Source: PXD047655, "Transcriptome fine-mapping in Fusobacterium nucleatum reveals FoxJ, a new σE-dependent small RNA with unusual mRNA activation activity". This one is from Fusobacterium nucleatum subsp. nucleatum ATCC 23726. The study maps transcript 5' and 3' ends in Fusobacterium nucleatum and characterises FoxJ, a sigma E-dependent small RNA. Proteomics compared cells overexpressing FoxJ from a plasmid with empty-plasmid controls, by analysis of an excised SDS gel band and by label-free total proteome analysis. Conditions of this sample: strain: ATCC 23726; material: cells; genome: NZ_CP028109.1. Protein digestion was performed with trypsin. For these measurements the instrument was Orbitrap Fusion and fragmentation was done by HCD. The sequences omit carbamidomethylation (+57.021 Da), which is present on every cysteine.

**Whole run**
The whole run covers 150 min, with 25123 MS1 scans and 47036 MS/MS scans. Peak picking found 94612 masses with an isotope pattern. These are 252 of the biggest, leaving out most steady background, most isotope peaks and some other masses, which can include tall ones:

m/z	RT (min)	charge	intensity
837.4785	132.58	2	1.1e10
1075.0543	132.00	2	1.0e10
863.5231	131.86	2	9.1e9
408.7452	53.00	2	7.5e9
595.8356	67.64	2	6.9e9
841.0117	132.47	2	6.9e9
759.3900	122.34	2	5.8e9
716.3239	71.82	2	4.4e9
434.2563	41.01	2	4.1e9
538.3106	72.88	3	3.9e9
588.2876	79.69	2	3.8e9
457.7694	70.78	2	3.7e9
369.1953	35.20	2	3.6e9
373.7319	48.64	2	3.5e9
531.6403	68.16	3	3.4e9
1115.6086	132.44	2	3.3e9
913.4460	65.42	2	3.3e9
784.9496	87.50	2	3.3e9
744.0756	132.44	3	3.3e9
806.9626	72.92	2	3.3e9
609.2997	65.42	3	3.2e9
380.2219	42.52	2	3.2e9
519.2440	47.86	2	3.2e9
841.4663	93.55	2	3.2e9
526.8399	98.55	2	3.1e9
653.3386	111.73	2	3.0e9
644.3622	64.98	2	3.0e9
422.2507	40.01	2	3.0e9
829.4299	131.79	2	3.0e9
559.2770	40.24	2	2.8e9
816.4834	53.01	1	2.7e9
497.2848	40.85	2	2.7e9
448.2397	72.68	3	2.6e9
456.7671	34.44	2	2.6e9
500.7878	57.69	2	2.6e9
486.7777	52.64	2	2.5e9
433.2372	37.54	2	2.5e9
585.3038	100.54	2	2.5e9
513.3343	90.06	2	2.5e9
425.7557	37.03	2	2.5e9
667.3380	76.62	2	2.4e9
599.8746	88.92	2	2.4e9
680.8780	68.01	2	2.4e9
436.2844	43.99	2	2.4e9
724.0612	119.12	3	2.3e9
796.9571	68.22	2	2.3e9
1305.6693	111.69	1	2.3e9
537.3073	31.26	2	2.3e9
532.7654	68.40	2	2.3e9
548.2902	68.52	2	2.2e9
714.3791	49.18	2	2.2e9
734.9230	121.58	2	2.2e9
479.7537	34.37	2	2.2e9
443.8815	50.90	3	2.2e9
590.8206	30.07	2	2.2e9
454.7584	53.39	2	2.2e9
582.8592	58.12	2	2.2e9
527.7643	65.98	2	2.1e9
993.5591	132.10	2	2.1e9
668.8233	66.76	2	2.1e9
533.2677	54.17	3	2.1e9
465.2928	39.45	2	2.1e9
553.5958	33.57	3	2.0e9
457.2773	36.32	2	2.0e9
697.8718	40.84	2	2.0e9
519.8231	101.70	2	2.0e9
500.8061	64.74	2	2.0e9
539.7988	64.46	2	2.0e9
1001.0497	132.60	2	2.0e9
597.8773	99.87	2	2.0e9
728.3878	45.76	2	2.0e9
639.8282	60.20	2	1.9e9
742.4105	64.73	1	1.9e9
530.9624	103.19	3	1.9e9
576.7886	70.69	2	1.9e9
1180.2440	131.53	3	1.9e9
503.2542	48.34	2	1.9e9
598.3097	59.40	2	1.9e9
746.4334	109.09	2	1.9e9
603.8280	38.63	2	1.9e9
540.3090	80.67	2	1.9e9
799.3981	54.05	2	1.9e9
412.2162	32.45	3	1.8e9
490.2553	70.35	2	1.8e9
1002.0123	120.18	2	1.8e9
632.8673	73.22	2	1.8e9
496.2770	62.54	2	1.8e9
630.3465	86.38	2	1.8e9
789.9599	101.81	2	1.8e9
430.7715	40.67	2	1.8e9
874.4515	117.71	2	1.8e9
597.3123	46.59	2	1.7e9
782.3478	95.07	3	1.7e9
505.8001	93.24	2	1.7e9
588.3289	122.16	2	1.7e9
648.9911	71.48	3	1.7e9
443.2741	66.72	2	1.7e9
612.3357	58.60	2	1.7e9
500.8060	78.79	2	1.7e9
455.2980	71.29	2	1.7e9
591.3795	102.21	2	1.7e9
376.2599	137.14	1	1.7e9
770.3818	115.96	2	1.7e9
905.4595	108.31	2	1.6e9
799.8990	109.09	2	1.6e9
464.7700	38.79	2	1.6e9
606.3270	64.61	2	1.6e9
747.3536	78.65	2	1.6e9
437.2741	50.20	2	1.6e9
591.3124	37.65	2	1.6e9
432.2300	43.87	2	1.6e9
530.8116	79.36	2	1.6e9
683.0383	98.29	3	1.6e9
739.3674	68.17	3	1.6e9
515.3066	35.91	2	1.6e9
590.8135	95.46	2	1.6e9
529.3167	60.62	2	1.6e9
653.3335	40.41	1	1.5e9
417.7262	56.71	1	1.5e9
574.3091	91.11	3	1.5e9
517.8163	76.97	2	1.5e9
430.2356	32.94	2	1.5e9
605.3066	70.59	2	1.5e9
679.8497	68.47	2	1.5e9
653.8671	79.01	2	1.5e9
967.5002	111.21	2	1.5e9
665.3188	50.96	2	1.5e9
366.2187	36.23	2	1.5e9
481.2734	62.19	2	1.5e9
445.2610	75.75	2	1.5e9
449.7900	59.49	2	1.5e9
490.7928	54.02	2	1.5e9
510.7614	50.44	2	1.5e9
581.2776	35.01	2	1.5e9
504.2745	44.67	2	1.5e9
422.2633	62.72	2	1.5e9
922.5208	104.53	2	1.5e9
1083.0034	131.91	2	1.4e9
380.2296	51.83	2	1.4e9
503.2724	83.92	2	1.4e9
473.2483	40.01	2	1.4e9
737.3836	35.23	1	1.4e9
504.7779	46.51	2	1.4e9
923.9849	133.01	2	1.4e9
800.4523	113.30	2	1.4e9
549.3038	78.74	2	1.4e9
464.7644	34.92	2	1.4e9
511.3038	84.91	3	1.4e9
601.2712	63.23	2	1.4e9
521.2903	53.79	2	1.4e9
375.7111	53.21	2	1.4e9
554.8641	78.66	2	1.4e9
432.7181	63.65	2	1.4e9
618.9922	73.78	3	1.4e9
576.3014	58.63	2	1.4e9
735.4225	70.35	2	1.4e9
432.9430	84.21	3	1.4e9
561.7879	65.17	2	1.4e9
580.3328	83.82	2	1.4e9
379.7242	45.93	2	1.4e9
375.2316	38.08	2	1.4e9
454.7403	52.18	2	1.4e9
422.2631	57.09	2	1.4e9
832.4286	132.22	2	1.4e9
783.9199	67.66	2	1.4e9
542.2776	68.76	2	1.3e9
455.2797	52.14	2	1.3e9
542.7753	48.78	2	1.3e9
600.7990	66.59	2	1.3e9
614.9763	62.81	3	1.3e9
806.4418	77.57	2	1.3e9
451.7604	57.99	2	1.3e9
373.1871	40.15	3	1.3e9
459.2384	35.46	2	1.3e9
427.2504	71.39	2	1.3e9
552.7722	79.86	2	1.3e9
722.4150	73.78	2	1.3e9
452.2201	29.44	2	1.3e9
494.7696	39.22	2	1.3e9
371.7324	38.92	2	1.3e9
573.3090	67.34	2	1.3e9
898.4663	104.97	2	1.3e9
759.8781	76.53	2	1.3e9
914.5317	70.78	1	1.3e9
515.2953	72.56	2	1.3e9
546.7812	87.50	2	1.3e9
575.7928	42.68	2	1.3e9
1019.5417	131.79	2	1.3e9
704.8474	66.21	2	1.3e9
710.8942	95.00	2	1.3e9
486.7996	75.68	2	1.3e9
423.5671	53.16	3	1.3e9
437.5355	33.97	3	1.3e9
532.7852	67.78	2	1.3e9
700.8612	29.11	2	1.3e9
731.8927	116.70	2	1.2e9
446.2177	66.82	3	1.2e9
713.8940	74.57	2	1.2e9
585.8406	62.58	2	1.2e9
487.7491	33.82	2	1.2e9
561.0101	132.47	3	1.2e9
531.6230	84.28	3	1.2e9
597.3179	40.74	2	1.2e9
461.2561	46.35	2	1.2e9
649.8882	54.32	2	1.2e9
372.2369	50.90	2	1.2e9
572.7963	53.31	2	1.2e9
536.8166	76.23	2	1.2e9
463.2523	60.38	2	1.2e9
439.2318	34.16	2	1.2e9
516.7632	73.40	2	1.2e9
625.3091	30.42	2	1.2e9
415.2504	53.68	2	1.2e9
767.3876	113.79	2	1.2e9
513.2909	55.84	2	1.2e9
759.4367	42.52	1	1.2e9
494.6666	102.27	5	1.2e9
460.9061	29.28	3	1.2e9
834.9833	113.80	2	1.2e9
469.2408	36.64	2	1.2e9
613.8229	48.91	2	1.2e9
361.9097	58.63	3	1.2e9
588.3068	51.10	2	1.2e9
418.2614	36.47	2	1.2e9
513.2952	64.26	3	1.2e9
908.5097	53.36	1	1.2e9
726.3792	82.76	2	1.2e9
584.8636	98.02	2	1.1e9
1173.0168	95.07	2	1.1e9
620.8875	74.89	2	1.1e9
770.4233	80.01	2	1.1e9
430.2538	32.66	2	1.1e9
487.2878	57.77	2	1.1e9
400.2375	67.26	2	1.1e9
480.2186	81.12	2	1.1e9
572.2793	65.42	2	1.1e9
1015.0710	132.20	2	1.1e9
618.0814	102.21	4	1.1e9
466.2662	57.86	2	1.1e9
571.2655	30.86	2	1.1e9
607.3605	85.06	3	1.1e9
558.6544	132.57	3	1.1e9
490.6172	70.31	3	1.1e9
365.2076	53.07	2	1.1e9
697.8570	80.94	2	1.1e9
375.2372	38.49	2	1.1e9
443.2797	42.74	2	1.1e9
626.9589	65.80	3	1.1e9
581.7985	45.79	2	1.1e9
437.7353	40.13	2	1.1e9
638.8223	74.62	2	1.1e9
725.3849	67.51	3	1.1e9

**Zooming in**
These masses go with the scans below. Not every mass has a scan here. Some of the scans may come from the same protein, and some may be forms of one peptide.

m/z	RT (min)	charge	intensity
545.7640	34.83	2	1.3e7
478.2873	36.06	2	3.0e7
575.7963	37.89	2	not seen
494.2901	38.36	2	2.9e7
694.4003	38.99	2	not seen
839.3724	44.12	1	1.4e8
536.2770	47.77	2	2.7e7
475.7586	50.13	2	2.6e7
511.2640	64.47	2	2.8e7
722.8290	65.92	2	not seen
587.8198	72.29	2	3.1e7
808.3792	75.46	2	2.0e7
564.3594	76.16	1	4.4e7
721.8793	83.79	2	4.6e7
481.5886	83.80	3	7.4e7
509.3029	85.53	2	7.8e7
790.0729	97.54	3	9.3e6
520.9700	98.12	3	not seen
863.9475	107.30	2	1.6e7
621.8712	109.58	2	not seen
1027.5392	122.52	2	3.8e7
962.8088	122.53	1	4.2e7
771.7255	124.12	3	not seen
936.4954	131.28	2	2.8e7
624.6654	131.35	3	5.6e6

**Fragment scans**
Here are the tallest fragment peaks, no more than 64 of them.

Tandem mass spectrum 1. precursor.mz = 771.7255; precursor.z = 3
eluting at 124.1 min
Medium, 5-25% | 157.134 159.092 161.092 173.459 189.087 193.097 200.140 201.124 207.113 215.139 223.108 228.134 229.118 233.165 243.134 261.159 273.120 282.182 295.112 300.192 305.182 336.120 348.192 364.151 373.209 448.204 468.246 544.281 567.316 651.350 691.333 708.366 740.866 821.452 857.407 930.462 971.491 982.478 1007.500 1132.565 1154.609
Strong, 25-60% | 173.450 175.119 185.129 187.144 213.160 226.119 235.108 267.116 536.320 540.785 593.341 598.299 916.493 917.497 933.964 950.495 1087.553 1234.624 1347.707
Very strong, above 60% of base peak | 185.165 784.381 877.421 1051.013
Sequence: LVSFIWSVADDCLRDVYVR (0.99)
From: site-specific DNA-methyltransferase (adenine-specific) (hsdM, D5RDS5)
Annotation: 877.421 (y14^2), 185.165 (a2), 1051.013 (y17^2), 784.381 (y13^2), 175.119 (y1), 540.785 (y8^2), 598.299 (y9^2), 536.320 (y4), 213.160 (b2), 933.964 (y15^2), 282.182 (b3-H2O), 159.092 (imm. W), 348.192 (SFI internal), 691.333 (y11^2), 740.866 (y12^2), 651.350 (y5), 930.462 (b16-NH3^2), 1007.500 (y16^2), 300.192 (b3)

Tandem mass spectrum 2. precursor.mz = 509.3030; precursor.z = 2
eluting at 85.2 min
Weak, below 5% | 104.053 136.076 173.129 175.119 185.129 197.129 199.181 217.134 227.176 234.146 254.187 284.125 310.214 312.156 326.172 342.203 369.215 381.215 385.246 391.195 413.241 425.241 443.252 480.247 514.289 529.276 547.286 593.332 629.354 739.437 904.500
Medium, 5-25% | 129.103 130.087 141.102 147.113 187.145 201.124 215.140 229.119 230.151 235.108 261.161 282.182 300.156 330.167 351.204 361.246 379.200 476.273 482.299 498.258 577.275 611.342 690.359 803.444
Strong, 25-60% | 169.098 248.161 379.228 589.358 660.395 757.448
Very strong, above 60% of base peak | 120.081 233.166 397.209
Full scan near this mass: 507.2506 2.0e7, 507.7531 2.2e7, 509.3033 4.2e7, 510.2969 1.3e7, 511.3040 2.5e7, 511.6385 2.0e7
Sequence: IFPAIDITK (0.99)
From: Transcription termination factor Rho (rho, Q8RG42)
Annotation: 397.209 (PAID internal), 120.081 (imm. F), 233.166 (a2), 757.448 (y7), 660.395 (y6), 169.098 (PA internal), 379.228 (y7^2), 589.358 (y5), 248.161 (y2), 476.273 (y4), 141.102 (PA-CO internal), 361.246 (y3), 147.113 (y1), 129.103 (y1-H2O), 282.182 (PAI internal), 300.156 (AID internal), 261.161 (b2), 130.087 (y1-NH3), 215.140 (IT internal), 230.151 (y2-H2O), 229.119 (ID internal), 187.145 (IT-CO internal), 330.167 (DIT internal), 611.342 (PAIDIT internal), 201.124 (ID-CO internal), 739.437 (y7-H2O), 342.203 (IDI internal), 443.252 (IDIT internal), 197.129 (IT-H2O internal), 413.241 (AIDI internal), 185.129 (AI internal), 312.156 (DIT-H2O internal)

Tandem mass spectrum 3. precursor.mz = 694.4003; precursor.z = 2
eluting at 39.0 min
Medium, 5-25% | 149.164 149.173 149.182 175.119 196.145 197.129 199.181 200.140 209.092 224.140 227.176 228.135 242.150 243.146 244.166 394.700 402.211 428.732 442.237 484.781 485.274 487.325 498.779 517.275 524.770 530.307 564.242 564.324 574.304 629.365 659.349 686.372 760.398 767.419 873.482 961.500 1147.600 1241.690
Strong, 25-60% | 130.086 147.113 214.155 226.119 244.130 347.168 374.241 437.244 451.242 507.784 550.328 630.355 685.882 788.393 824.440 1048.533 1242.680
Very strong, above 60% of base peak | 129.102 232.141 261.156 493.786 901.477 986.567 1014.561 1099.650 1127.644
Sequence: SGTRKEELLLNK (0.99)
From: Transcription termination factor Rho (rho, Q8RG42)
Annotation: 261.156 (y2), 129.102 (y1-H2O), 1014.561 (b9), 1099.650 (a10), 986.567 (a9), 901.477 (b8), 1127.644 (b10), 147.113 (y1), 788.393 (b7), 507.784 (b9^2), 244.130 (y2-NH3), 451.242 (b8^2), 374.241 (y3), 685.882 (parent-NH3^2), 130.086 (y1-NH3), 1241.690 (b11), 873.482 (a8), 659.349 (b6), 402.211 (b4), 442.237 (b8-H2O^2), 760.398 (a7), 243.146 (y2-H2O), 394.700 (b7^2), 487.325 (y4), 530.307 (b5), 498.779 (b9-H2O^2), 564.324 (b10^2)

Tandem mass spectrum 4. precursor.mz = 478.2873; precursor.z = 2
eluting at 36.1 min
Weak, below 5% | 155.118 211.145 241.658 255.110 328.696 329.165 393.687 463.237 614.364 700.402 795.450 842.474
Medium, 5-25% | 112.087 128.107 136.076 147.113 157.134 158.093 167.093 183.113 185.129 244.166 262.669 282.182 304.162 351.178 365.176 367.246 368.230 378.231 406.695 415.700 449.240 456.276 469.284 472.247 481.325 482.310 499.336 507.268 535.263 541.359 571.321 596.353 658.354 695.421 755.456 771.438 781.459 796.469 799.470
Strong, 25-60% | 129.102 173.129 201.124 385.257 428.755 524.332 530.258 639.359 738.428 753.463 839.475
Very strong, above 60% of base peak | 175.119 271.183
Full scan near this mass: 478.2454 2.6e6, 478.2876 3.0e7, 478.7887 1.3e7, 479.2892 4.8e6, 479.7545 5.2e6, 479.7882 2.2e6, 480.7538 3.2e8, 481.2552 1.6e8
Sequence: VTVDRPLR (0.99)
From: site-specific DNA-methyltransferase (adenine-specific) (hsdM, D5RDS5)
Annotation: 271.183 (y4^2), 175.119 (y1), 173.129 (a2), 639.359 (y5-NH3), 839.475 (y7-NH3), 738.428 (y6-NH3), 385.257 (y3), 201.124 (b2), 753.463 (a7), 428.755 (y7^2), 524.332 (y4-NH3), 469.284 (parent-H2O^2), 183.113 (b2-H2O), 368.230 (y3-NH3), 571.321 (b5), 781.459 (b7), 112.087 (imm. R-NH3), 378.231 (y6^2), 541.359 (y4), 158.093 (y1-NH3), 367.246 (y3-H2O), 755.456 (y6), 262.669 (y4-NH3^2), 282.182 (b3-H2O), 328.696 (y5^2), 211.145 (PL internal)
Looks chimeric with: IALKPEER (2+, m/z 478.28): 185.129 (b2), 304.162 (y2), 530.258 (y4), 658.354 (y5), 771.438 (y6), 842.474 (y7)

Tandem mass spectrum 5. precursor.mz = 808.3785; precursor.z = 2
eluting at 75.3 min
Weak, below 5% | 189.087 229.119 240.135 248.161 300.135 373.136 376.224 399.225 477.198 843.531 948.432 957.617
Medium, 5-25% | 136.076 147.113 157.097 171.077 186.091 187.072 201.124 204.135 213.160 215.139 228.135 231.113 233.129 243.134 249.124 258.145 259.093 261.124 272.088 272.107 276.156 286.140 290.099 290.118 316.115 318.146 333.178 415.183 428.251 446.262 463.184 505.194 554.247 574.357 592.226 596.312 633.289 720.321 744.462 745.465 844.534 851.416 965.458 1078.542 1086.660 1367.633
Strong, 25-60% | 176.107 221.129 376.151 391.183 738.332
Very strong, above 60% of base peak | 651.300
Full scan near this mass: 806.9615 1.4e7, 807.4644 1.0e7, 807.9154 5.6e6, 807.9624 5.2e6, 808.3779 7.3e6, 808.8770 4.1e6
Sequence: FTSSDLNLSPYDEK (0.99)
From: site-specific DNA-methyltransferase (adenine-specific) (hsdM, D5RDS5)
Annotation: 651.300 (b6), 738.332 (y6), 221.129 (a2), 376.151 (PYD internal), 391.183 (y3), 231.113 (b2-H2O), 249.124 (b2), 276.156 (y2), 965.458 (b9), 505.194 (PYDE internal), 258.145 (y2-H2O), 851.416 (y7), 147.113 (y1), 463.184 (SPYD internal), 290.099 (SSD internal), 633.289 (b6-H2O), 554.247 (y4), 318.146 (b3-H2O), 136.076 (imm. Y), 228.135 (LN internal), 720.321 (y6-H2O), 272.088 (SSD-H2O internal), 1078.542 (y9), 1367.633 (y12), 233.129 (PY-CO internal), 261.124 (PY internal), 201.124 (LS internal), 171.077 (TS-H2O internal), 428.251 (LNLS internal), 948.432 (b9-NH3), 189.087 (TS internal), 229.119 (DL internal)

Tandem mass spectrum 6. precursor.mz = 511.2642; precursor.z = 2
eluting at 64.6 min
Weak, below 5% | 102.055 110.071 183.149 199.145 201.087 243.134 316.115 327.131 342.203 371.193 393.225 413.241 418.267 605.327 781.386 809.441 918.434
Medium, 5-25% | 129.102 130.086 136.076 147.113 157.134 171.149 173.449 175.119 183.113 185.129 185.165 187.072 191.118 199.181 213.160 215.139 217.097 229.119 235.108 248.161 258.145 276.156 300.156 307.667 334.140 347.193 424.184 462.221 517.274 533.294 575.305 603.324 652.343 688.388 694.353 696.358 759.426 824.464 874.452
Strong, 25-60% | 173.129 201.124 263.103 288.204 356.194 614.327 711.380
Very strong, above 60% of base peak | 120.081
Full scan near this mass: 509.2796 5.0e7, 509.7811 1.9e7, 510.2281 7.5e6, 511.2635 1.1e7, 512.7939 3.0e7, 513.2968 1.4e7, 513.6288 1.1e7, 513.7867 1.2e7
Sequence: FDAIIDAEK (0.99)
From: site-specific DNA-methyltransferase (adenine-specific) (hsdM, D5RDS5)
Annotation: 120.081 (imm. F), 263.103 (b2), 235.108 (a2), 575.305 (y5), 462.221 (y4), 347.193 (y3), 147.113 (y1), 300.156 (DAI internal), 129.102 (y1-H2O), 334.140 (b3), 759.426 (y7), 130.086 (y1-NH3), 258.145 (y2-H2O), 276.156 (y2), 874.452 (y8), 688.388 (y6), 413.241 (DAII internal), 316.115 (DAE internal), 342.203 (IID internal), 102.055 (imm. E)

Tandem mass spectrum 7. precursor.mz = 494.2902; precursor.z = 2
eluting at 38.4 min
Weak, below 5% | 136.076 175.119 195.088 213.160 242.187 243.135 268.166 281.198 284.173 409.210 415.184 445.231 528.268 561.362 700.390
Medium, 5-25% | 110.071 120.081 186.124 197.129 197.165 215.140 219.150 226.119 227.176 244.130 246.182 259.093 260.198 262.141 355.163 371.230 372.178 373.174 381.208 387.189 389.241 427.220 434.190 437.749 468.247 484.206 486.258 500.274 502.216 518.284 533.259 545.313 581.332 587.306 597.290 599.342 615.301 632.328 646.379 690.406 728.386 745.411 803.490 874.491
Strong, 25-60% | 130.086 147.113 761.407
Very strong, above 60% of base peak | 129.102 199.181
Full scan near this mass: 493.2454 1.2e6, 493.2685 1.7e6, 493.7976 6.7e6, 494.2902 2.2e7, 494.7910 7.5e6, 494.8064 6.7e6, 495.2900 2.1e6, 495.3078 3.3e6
Sequence: LLDKEEIK (0.99)
From: 3-deoxy-manno-octulosonate cytidylyltransferase (kdsB, Q8RFA8) (or a close relative)
Annotation: 129.102 (y1-H2O), 199.181 (a2), 761.407 (y6), 147.113 (y1), 130.086 (y1-NH3), 260.198 (y2), 646.379 (y5), 502.216 (DKEE internal), 874.491 (y7), 518.284 (y4), 728.386 (b6), 244.130 (DK internal), 227.176 (b2), 500.274 (y4-H2O), 437.749 (y7^2), 371.230 (y3-H2O), 355.163 (DKE-H2O internal), 389.241 (y3), 215.140 (EI-CO internal), 259.093 (EE internal), 373.174 (DKE internal), 486.258 (LDKE internal), 599.342 (b5), 372.178 (EEI internal), 381.208 (y6^2), 581.332 (b5-H2O), 387.189 (KEE internal), 243.135 (EI internal), 700.390 (a6)
Looks chimeric with: KIIVVGDDK (2+, m/z 493.80): 242.187 (b2), 262.141 (y2), 434.190 (y4), 533.259 (y5), 632.328 (y6), 745.411 (y7)

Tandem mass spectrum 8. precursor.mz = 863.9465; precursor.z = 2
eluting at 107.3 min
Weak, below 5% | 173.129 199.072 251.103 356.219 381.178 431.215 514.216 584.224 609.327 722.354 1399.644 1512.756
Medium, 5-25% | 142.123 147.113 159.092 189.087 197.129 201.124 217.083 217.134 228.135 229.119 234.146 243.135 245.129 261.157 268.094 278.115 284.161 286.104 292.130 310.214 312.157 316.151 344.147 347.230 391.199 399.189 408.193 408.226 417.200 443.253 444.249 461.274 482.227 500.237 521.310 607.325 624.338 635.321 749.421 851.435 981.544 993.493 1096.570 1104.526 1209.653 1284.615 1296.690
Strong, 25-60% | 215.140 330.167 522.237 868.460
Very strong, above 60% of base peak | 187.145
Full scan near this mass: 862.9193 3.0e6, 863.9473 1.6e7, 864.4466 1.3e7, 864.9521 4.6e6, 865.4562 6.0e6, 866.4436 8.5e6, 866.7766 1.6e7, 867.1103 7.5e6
Sequence: TLDTSIDLPFYNISK (0.99)
From: site-specific DNA-methyltransferase (adenine-specific) (hsdM, D5RDS5)
Annotation: 187.145 (a2), 868.460 (y7), 215.140 (b2), 330.167 (b3), 522.237 (PFYN internal), 635.321 (PFYNI internal), 217.083 (DT internal), 624.338 (y5), 461.274 (y4), 1096.570 (y9), 229.119 (LD internal), 981.544 (y8), 234.146 (y2), 245.129 (PF internal), 197.129 (b2-H2O), 201.124 (SI internal), 147.113 (y1), 408.193 (PFY internal), 312.157 (b3-H2O), 316.151 (SID internal), 851.435 (y7-NH3), 217.134 (PF-CO internal), 278.115 (YN internal), 228.135 (NI internal), 500.237 (b5-H2O), 391.199 (YNI internal), 1209.653 (y10), 189.087 (TS internal), 347.230 (y3), 444.249 (y4-NH3), 417.200 (LDTS internal), 1296.690 (y11), 431.215 (b4), 199.072 (DT-H2O internal), 1512.756 (y13), 722.354 (PFYNIS internal), 173.129 (SI-CO internal)

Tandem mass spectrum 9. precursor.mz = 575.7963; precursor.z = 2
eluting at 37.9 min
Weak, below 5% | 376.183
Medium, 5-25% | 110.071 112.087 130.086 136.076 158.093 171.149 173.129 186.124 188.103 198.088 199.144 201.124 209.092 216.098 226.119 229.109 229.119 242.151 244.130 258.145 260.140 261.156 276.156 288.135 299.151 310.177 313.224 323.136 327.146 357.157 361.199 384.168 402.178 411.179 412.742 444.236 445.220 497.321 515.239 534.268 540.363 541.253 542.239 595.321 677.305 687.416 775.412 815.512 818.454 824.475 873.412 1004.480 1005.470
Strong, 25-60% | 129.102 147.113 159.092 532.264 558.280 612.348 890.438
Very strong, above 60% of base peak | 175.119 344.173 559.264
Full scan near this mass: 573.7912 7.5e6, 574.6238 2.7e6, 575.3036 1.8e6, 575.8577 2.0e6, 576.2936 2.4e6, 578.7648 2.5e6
Sequence: RLLNDYDNK (0.99)
From: Transcription termination factor Rho (rho, Q8RG42)
Annotation: 129.102 (y1-H2O), 612.348 (b5), 890.438 (b7), 147.113 (y1), 261.156 (y2), 136.076 (imm. Y), 130.086 (y1-NH3), 595.321 (b5-NH3), 244.130 (y2-NH3), 873.412 (b7-NH3), 775.412 (b6), 497.321 (b4), 112.087 (imm. R-NH3), 1004.480 (b8), 376.183 (y3)

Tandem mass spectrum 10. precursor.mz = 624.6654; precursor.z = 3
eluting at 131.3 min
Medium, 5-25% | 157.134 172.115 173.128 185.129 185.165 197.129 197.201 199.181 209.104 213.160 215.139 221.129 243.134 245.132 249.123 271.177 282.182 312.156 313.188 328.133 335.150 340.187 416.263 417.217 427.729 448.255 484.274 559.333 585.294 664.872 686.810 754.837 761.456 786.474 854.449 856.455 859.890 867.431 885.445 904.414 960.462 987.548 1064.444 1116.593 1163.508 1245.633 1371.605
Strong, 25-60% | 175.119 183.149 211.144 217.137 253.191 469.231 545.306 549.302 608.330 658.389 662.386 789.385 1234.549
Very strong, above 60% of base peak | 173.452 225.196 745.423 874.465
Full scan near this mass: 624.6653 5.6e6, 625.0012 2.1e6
Sequence: MLATPLEEIESLEQLR (0.99)
From: 3-deoxy-manno-octulosonate cytidylyltransferase (kdsB, Q8RFA8)
Annotation: 745.423 (y6), 874.465 (y7), 175.119 (y1), 217.137 (a2), 545.306 (y4), 469.231 (PLEE internal), 658.389 (y5), 340.187 (PLE internal), 987.548 (y8), 416.263 (y3), 245.132 (b2), 417.217 (b4), 1116.593 (y9), 856.455 (y7-H2O), 1245.633 (y10), 885.445 (b8), 484.274 (LEQL internal), 867.431 (b8-H2O), 271.177 (y2-NH3)

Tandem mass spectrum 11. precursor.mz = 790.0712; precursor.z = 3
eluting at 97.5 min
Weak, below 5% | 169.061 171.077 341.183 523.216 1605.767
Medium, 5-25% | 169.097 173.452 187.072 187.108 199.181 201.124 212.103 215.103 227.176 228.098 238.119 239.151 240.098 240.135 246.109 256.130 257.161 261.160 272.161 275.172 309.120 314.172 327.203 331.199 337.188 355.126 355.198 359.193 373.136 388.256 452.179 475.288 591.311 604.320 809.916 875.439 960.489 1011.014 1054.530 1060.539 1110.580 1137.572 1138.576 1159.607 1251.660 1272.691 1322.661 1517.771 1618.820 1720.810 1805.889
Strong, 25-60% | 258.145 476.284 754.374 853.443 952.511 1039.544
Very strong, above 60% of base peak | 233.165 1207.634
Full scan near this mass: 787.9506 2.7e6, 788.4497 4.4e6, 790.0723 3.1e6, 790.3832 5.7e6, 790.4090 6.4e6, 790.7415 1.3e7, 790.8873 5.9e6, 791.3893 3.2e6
Sequence: FISTGLMTNMIVRDENASIQK (0.99)
From: site-specific DNA-methyltransferase (adenine-specific) (hsdM, D5RDS5)
Annotation: 233.165 (a2), 258.145 (y2-NH3), 1054.530 (y19^2), 261.160 (b2), 257.161 (y2-H2O), 275.172 (y2), 228.098 (STG-H2O internal), 875.439 (y15^2), 809.916 (y14^2), 1618.820 (y14), 960.489 (y17^2), 246.109 (STG internal), 359.193 (ISTG internal), 1159.607 (y10), 475.288 (y4), 1272.691 (y11), 388.256 (y3), 272.161 (TGL internal), 1060.539 (y9), 1517.771 (y13), 1011.014 (y18^2)
Looks chimeric with: EGADPASVVYDTLSR (2+, m/z 790.38): 187.072 (b2), 373.136 (b4), 476.284 (y4), 591.311 (y5), 754.374 (y6), 853.443 (y7), 952.511 (y8), 1039.544 (y9), 1110.580 (y10), 1207.634 (y11), 1322.661 (y12)

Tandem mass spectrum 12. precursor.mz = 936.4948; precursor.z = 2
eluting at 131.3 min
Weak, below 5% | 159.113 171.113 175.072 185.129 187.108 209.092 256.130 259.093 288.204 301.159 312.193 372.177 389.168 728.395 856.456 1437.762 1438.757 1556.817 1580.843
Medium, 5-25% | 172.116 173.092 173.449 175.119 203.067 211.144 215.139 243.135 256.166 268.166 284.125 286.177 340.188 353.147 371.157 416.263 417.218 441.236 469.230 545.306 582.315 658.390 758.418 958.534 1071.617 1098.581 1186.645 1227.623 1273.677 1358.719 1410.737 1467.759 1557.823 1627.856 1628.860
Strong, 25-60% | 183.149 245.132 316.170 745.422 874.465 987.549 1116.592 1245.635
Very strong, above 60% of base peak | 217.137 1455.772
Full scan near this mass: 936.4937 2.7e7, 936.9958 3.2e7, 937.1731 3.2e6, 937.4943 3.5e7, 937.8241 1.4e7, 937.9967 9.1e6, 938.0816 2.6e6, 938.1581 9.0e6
Same neutral mass as scan 10, at another charge and at about the same time. The peaks in common include that scan's y3, y4, y5, y6, y7, y8, y9 and y10.
Sequence: MLATPLEEIESLEQLR (0.99)
From: 3-deoxy-manno-octulosonate cytidylyltransferase (kdsB, Q8RFA8)
Annotation: 1455.772 (y12), 217.137 (a2), 245.132 (b2), 1245.635 (y10), 874.465 (y7), 1116.592 (y9), 745.422 (y6), 987.549 (y8), 316.170 (b3), 183.149 (PL-CO internal), 469.230 (PLEE internal), 175.119 (y1), 1358.719 (y11), 211.144 (PL internal), 340.188 (PLE internal), 416.263 (y3), 173.092 (AT internal), 545.306 (y4), 268.166 (LAT-H2O internal), 1628.860 (y14+i), 658.390 (y5), 1627.856 (y14), 286.177 (LAT internal), 1227.623 (y10-H2O), 417.218 (b4), 243.135 (LE internal), 441.236 (TPLE internal), 1098.581 (y9-H2O), 582.315 (PLEEI internal), 1557.823 (y13+i), 215.139 (LE-CO internal), 1556.817 (y13), 1438.757 (y12-NH3), 185.129 (LA internal), 288.204 (y2), 372.177 (LEE internal), 259.093 (EE internal), 856.456 (y7-H2O), 312.193 (TPL internal), 1437.762 (y12-H2O), 728.395 (y12^2)
Looks chimeric with: DSVSVGVVATLSDIGHSDLSINQLLDR (3+, m/z 937.49): 203.067 (b2), 389.168 (b4), 758.418 (y6), 958.534 (y8), 1071.617 (y9), 1186.645 (y10), 1273.677 (y11), 1410.737 (y12), 1467.759 (y13), 1580.843 (y14)

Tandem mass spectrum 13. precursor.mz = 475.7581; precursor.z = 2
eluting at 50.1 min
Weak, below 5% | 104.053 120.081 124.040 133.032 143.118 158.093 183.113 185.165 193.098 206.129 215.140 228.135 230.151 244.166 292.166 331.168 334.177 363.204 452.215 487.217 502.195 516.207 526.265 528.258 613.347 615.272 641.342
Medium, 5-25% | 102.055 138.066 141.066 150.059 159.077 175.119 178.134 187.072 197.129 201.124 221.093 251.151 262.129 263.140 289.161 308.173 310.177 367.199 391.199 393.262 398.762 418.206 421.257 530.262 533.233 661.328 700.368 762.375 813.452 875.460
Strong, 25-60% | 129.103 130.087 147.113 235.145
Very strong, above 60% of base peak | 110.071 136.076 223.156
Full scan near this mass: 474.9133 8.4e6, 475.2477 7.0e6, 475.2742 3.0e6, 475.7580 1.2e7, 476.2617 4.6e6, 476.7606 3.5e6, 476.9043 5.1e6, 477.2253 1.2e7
Sequence: HIGIYGYK (0.99)
From: 3-deoxy-manno-octulosonate cytidylyltransferase (kdsB, Q8RFA8)
Annotation: 136.076 (imm. Y), 110.071 (imm. H), 223.156 (a2), 129.103 (y1-H2O), 147.113 (y1), 130.087 (y1-NH3), 251.151 (b2), 367.199 (y3), 530.262 (y4), 700.368 (y6), 310.177 (y2), 421.257 (b4), 308.173 (b3), 391.199 (GIYG internal), 393.262 (a4), 813.452 (y7), 221.093 (YG internal), 641.342 (b6), 193.098 (YG-CO internal), 334.177 (GIY internal), 613.347 (a6), 292.166 (y2-H2O)
Looks chimeric with: GEVYVLTKDEGGR (3+, m/z 474.91): 175.119 (y1), 187.072 (b2), 289.161 (y3), 418.206 (y4), 533.233 (y5), 661.328 (y6), 762.375 (y7), 875.460 (y8)

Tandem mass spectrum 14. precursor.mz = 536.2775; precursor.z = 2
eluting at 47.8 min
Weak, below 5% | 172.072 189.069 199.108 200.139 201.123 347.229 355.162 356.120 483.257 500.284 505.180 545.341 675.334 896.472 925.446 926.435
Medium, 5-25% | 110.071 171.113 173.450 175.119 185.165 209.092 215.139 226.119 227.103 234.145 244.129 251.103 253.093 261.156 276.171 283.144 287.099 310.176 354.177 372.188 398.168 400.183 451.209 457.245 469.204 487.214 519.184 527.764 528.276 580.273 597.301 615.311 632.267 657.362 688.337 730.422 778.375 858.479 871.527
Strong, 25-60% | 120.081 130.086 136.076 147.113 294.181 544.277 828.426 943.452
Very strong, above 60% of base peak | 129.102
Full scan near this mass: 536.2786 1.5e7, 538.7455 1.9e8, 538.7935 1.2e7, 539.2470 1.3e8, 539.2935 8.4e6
Sequence: KN[+0.9840]GNISYFK (0.99)
From: 3-deoxy-manno-octulosonate cytidylyltransferase (kdsB, Q8RFA8)
Annotation: 129.102 (y1-H2O), 147.113 (y1), 130.086 (y1-NH3), 943.452 (y8), 120.081 (imm. F), 294.181 (y2), 136.076 (imm. Y), 544.277 (y4), 828.426 (y7), 287.099 (N[+0.9840]GN internal), 457.245 (y3), 226.119 (b2-H2O), 372.188 (GNIS internal), 244.129 (b2), 398.168 (b4-NH3), 400.183 (N[+0.9840]GNI internal), 778.375 (b7), 528.276 (b5), 615.311 (b6), 657.362 (y5), 597.301 (b6-H2O), 251.103 (SY internal), 276.171 (y2-H2O), 227.103 (b2-NH3), 527.764 (parent-NH3^2), 500.284 (a5), 926.435 (y8-NH3), 172.072 (GN internal), 925.446 (b8), 201.123 (IS internal)

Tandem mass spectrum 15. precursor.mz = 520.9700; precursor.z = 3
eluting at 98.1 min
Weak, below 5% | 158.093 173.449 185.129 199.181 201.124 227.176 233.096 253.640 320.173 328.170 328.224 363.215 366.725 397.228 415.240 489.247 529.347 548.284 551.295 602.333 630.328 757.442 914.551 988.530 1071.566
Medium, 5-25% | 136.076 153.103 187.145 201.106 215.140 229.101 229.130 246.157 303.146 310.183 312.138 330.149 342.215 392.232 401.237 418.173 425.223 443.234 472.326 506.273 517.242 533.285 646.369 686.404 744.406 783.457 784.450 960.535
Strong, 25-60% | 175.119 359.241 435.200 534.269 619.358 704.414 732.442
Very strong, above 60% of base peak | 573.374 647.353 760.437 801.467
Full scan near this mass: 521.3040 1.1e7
Sequence: YRDVILPMTIIAR (0.99)
From: site-specific DNA-methyltransferase (adenine-specific) (hsdM, D5RDS5)
Annotation: 647.353 (b5), 573.374 (y5), 801.467 (y7), 760.437 (b6), 619.358 (a5), 534.269 (b4), 732.442 (a6), 704.414 (y6), 435.200 (b3), 359.241 (y3), 175.119 (y1), 472.326 (y4), 201.106 (PM-CO internal), 506.273 (a4), 330.149 (PMT internal), 783.457 (y7-H2O), 229.101 (PM internal), 187.145 (TI-CO internal), 686.404 (y6-H2O), 246.157 (y2), 401.237 (y7^2), 215.140 (TI internal), 229.130 (y2-NH3), 303.146 (b2-NH3), 418.173 (b3-NH3), 312.138 (PMT-H2O internal), 392.232 (y7-H2O^2), 342.215 (y3-NH3), 443.234 (LPMT internal), 960.535 (a8), 136.076 (imm. Y), 517.242 (b4-NH3), 199.181 (IL-CO internal), 320.173 (b2), 988.530 (b8), 158.093 (y1-NH3), 1071.566 (b9-H2O), 914.551 (y8), 328.224 (TII internal), 185.129 (IA internal), 227.176 (IL internal), 630.328 (b5-NH3), 233.096 (MT internal)

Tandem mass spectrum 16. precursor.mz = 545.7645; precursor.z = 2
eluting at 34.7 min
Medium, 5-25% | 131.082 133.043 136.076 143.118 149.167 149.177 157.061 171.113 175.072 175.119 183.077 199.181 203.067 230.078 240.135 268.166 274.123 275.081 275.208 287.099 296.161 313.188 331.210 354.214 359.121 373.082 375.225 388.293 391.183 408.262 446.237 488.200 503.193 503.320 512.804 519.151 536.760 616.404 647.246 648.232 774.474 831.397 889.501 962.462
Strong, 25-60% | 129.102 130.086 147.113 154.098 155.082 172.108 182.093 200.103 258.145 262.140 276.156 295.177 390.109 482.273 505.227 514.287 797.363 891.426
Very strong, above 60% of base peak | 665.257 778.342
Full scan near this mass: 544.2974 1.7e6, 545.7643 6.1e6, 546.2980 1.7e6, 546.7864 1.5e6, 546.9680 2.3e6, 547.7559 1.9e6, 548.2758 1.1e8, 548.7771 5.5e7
Sequence: QAIICNDEK (0.99)
From: site-specific DNA-methyltransferase (adenine-specific) (hsdM, D5RDS5)
Annotation: 665.257 (y5), 778.342 (y6), 129.102 (y1-H2O), 182.093 (b2-H2O), 147.113 (y1), 258.145 (y2-H2O), 172.108 (a2), 276.156 (y2), 295.177 (b3-H2O), 390.109 (CND internal), 505.227 (y4), 200.103 (b2), 891.426 (y7), 130.086 (y1-NH3), 797.363 (b7-H2O), 536.760 (parent-H2O^2), 391.183 (y3), 313.188 (b3), 408.262 (b4-H2O), 648.232 (y5-NH3), 519.151 (CNDE internal), 274.123 (IC internal), 183.077 (b2-NH3), 296.161 (b3-NH3), 275.081 (CN internal), 503.193 (ICND internal), 133.043 (imm. C(cam)), 488.200 (y4-NH3), 962.462 (y8), 230.078 (ND internal), 647.246 (y5-H2O), 359.121 (NDE internal)

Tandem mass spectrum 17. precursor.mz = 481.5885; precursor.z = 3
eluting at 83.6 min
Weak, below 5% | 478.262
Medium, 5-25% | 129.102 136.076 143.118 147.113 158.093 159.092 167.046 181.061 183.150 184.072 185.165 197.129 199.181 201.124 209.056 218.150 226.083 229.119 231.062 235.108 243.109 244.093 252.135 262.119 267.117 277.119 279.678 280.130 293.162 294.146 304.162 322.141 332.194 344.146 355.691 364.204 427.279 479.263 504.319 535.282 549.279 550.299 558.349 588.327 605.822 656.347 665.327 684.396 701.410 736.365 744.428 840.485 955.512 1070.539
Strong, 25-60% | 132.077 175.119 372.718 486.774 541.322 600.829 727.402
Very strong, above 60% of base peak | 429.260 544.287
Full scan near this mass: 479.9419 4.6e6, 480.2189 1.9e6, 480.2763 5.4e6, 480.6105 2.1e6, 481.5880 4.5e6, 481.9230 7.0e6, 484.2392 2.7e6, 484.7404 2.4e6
Sequence: NQIDDIWNLRR (0.99)
From: Transcription termination factor Rho (rho, Q8RG42)
Annotation: 429.260 (y6^2), 544.287 (y8^2), 486.774 (y7^2), 175.119 (y1), 727.402 (y5-NH3), 372.718 (y5^2), 600.829 (y9^2), 541.322 (y4-NH3), 159.092 (imm. W), 226.083 (b2-NH3), 201.124 (ID-CO internal), 344.146 (IDD internal), 243.109 (b2), 229.119 (ID internal), 535.282 (y8-H2O^2), 558.349 (y4), 744.428 (y5), 1070.539 (y8-NH3), 427.279 (y3-NH3), 279.678 (y4^2), 364.204 (y5-NH3^2), 840.485 (y6-NH3), 656.347 (y10-NH3^2), 158.093 (y1-NH3), 231.062 (DD internal), 955.512 (y7-NH3), 478.262 (y7-NH3^2)

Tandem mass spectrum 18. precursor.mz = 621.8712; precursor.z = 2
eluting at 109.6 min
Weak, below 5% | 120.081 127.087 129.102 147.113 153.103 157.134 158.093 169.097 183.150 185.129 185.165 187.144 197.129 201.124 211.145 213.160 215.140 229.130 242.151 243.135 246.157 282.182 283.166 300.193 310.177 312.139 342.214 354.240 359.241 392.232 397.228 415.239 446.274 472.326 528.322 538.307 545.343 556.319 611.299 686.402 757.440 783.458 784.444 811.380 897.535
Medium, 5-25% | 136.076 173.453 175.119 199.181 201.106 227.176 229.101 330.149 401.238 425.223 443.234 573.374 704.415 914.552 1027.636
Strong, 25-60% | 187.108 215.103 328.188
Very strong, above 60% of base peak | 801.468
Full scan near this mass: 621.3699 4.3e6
Sequence: DVILPMTIIAR selected as M+1 (0.99)
From: site-specific DNA-methyltransferase (adenine-specific) (hsdM, D5RDS5)
Annotation: 801.468 (y7), 215.103 (b2), 187.108 (a2), 328.188 (b3), 914.552 (y8), 573.374 (y5), 175.119 (y1), 199.181 (IL-CO internal), 1027.636 (y9), 704.415 (y6), 330.149 (PMT internal), 443.234 (LPMT internal), 401.238 (y7^2), 201.106 (PM-CO internal), 227.176 (IL internal), 229.101 (PM internal), 312.139 (PMT-H2O internal), 472.326 (y4), 183.150 (LP-CO internal), 784.444 (y7-NH3), 211.145 (LP internal), 359.241 (y3), 556.319 (PMTII internal), 215.140 (TI internal), 246.157 (y2), 783.458 (y7-H2O), 300.193 (a3), 229.130 (y2-NH3), 392.232 (y7-H2O^2), 185.129 (IA internal), 185.165 (VI-CO internal), 187.144 (TI-CO internal), 197.129 (TI-H2O internal), 342.214 (y3-NH3), 158.093 (y1-NH3), 157.134 (IA-CO internal), 310.177 (b3-H2O), 213.160 (VI internal), 686.402 (y6-H2O)

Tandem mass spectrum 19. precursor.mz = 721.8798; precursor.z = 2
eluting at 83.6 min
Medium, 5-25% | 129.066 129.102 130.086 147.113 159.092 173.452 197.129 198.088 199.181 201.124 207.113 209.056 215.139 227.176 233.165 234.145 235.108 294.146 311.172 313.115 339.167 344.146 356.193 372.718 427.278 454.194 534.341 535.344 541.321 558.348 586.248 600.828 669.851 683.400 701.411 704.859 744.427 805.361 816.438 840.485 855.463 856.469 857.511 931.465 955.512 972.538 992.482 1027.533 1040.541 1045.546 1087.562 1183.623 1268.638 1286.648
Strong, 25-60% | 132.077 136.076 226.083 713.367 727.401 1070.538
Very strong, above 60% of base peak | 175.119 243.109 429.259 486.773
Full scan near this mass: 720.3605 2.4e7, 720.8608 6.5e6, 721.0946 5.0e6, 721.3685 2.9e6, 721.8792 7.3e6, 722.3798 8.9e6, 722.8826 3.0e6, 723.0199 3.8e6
Same neutral mass as scan 17, in a different charge state and at about the same time. Shared peaks include scan 17's b2, y1, y4, y5, y5^2, y6^2, y7^2 and y9^2.
Sequence: NQIDDIWNLRR (0.99)
From: Transcription termination factor Rho (rho, Q8RG42)
Annotation: 429.259 (y6^2), 243.109 (b2), 175.119 (y1), 486.773 (y7^2), 727.401 (y5-NH3), 226.083 (b2-NH3), 713.367 (parent-NH3^2), 1070.538 (y8-NH3), 541.321 (y4-NH3), 955.512 (y7-NH3), 1183.623 (y9-NH3), 356.193 (b3), 840.485 (y6-NH3), 857.511 (y6), 744.427 (y5), 159.092 (imm. W), 586.248 (b5), 972.538 (y7), 344.146 (IDD internal), 600.828 (y9^2), 558.348 (y4), 339.167 (b3-NH3), 1087.562 (y8), 372.718 (y5^2), 454.194 (b4-NH3), 1268.638 (b10), 427.278 (y3-NH3)

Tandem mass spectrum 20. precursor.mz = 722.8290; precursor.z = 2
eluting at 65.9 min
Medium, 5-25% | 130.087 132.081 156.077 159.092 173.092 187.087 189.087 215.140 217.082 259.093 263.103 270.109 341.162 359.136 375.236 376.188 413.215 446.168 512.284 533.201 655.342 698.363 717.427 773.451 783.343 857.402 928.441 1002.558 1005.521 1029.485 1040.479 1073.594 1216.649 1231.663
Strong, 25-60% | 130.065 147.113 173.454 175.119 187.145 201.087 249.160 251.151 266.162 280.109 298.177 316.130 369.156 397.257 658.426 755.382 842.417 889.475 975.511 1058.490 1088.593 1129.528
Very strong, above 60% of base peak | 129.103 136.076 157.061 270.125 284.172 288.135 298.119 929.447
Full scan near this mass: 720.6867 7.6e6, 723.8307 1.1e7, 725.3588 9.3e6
Sequence: EWAESSGWDIHK (0.99)
From: site-specific DNA-methyltransferase (adenine-specific) (hsdM, D5RDS5)
Annotation: 298.119 (b2-H2O), 284.172 (y2), 288.135 (a2), 129.103 (y1-H2O), 929.447 (y8), 1129.528 (y10), 266.162 (y2-H2O), 147.113 (y1), 369.156 (b3-H2O), 755.382 (y6), 316.130 (b2), 397.257 (y3), 842.417 (y7), 1058.490 (y9), 159.092 (imm. W), 512.284 (y4), 130.087 (y1-NH3), 446.168 (SGWD internal), 1040.479 (y9-H2O), 359.136 (GWD internal), 698.363 (y5)

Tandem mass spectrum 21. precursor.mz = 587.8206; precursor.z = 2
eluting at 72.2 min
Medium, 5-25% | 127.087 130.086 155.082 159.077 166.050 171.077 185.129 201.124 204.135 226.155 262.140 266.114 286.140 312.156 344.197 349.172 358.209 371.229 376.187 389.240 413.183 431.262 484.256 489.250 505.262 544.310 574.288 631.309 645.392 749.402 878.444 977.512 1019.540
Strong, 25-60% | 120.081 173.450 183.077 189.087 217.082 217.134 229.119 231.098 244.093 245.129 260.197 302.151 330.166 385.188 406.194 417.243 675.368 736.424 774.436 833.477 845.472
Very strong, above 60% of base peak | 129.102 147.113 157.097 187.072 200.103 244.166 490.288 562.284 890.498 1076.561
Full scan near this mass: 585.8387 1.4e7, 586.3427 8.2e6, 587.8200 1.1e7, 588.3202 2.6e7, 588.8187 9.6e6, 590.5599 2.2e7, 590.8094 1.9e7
Sequence: TDLAVLGVGSDK (0.99)
From: site-specific DNA-methyltransferase (adenine-specific) (hsdM, D5RDS5)
Annotation: 129.102 (y1-H2O), 562.284 (y6), 147.113 (y1), 330.166 (b3), 217.082 (b2), 675.368 (y7), 406.194 (y4), 845.472 (y9), 774.436 (y8), 189.087 (a2), 130.086 (y1-NH3), 312.156 (b3-H2O), 505.262 (y5), 349.172 (y3), 262.140 (y2)
Looks chimeric with: AQVEFIMNPK (2+, m/z 588.81): 200.103 (b2), 244.166 (y2), 358.209 (y3), 489.250 (y4), 749.402 (y6), 878.444 (y7), 977.512 (y8)

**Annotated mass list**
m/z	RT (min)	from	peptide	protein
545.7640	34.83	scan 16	QAIICNDEK	hsdM
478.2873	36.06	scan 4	VTVDRPLR	hsdM
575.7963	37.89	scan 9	RLLNDYDNK	rho
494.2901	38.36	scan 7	LLDKEEIK	kdsB (or a close relative)
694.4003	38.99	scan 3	SGTRKEELLLNK	rho
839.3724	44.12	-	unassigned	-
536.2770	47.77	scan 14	KN[+0.9840]GNISYFK	kdsB
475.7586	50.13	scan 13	HIGIYGYK	kdsB
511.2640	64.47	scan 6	FDAIIDAEK	hsdM
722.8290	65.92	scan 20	EWAESSGWDIHK	hsdM
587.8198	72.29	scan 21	TDLAVLGVGSDK	hsdM
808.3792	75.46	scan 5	FTSSDLNLSPYDEK	hsdM
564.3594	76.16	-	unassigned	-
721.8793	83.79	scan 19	NQIDDIWNLRR	rho
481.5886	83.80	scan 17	NQIDDIWNLRR	rho
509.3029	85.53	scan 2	IFPAIDITK	rho
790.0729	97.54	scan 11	FISTGLMTNMIVRDENASIQK	hsdM
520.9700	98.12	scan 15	YRDVILPMTIIAR	hsdM
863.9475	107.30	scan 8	TLDTSIDLPFYNISK	hsdM
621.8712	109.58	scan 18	DVILPMTIIAR selected as M+1	hsdM
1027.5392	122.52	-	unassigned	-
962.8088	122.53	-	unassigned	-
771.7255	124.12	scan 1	LVSFIWSVADDCLRDVYVR	hsdM
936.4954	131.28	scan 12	MLATPLEEIESLEQLR	kdsB
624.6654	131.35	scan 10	MLATPLEEIESLEQLR	kdsB

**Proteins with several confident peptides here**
- Scans 1, 4, 5, 6, 8, 11, 15, 16, 18, 20 and 21: 11 peptides of site-specific DNA-methyltransferase (adenine-specific) (hsdM, D5RDS5). These scans cover residues 13-31, 34-55, 63-89, 148-161, 321-332, 506-522 and 608-628 of its 725 residues.
- Scans 2, 3, 9, 17 and 19: 4 peptides of Transcription termination factor Rho (rho, Q8RG42). These scans cover residues 344-383 of its 413 residues.
- Scans 7, 10, 12, 13 and 14: 4 peptides of 3-deoxy-manno-octulosonate cytidylyltransferase (kdsB, Q8RFA8). These scans cover residues 129-136, 164-180 and 190-205 of its 245 residues. 1 of the peptides could also come from a close relative.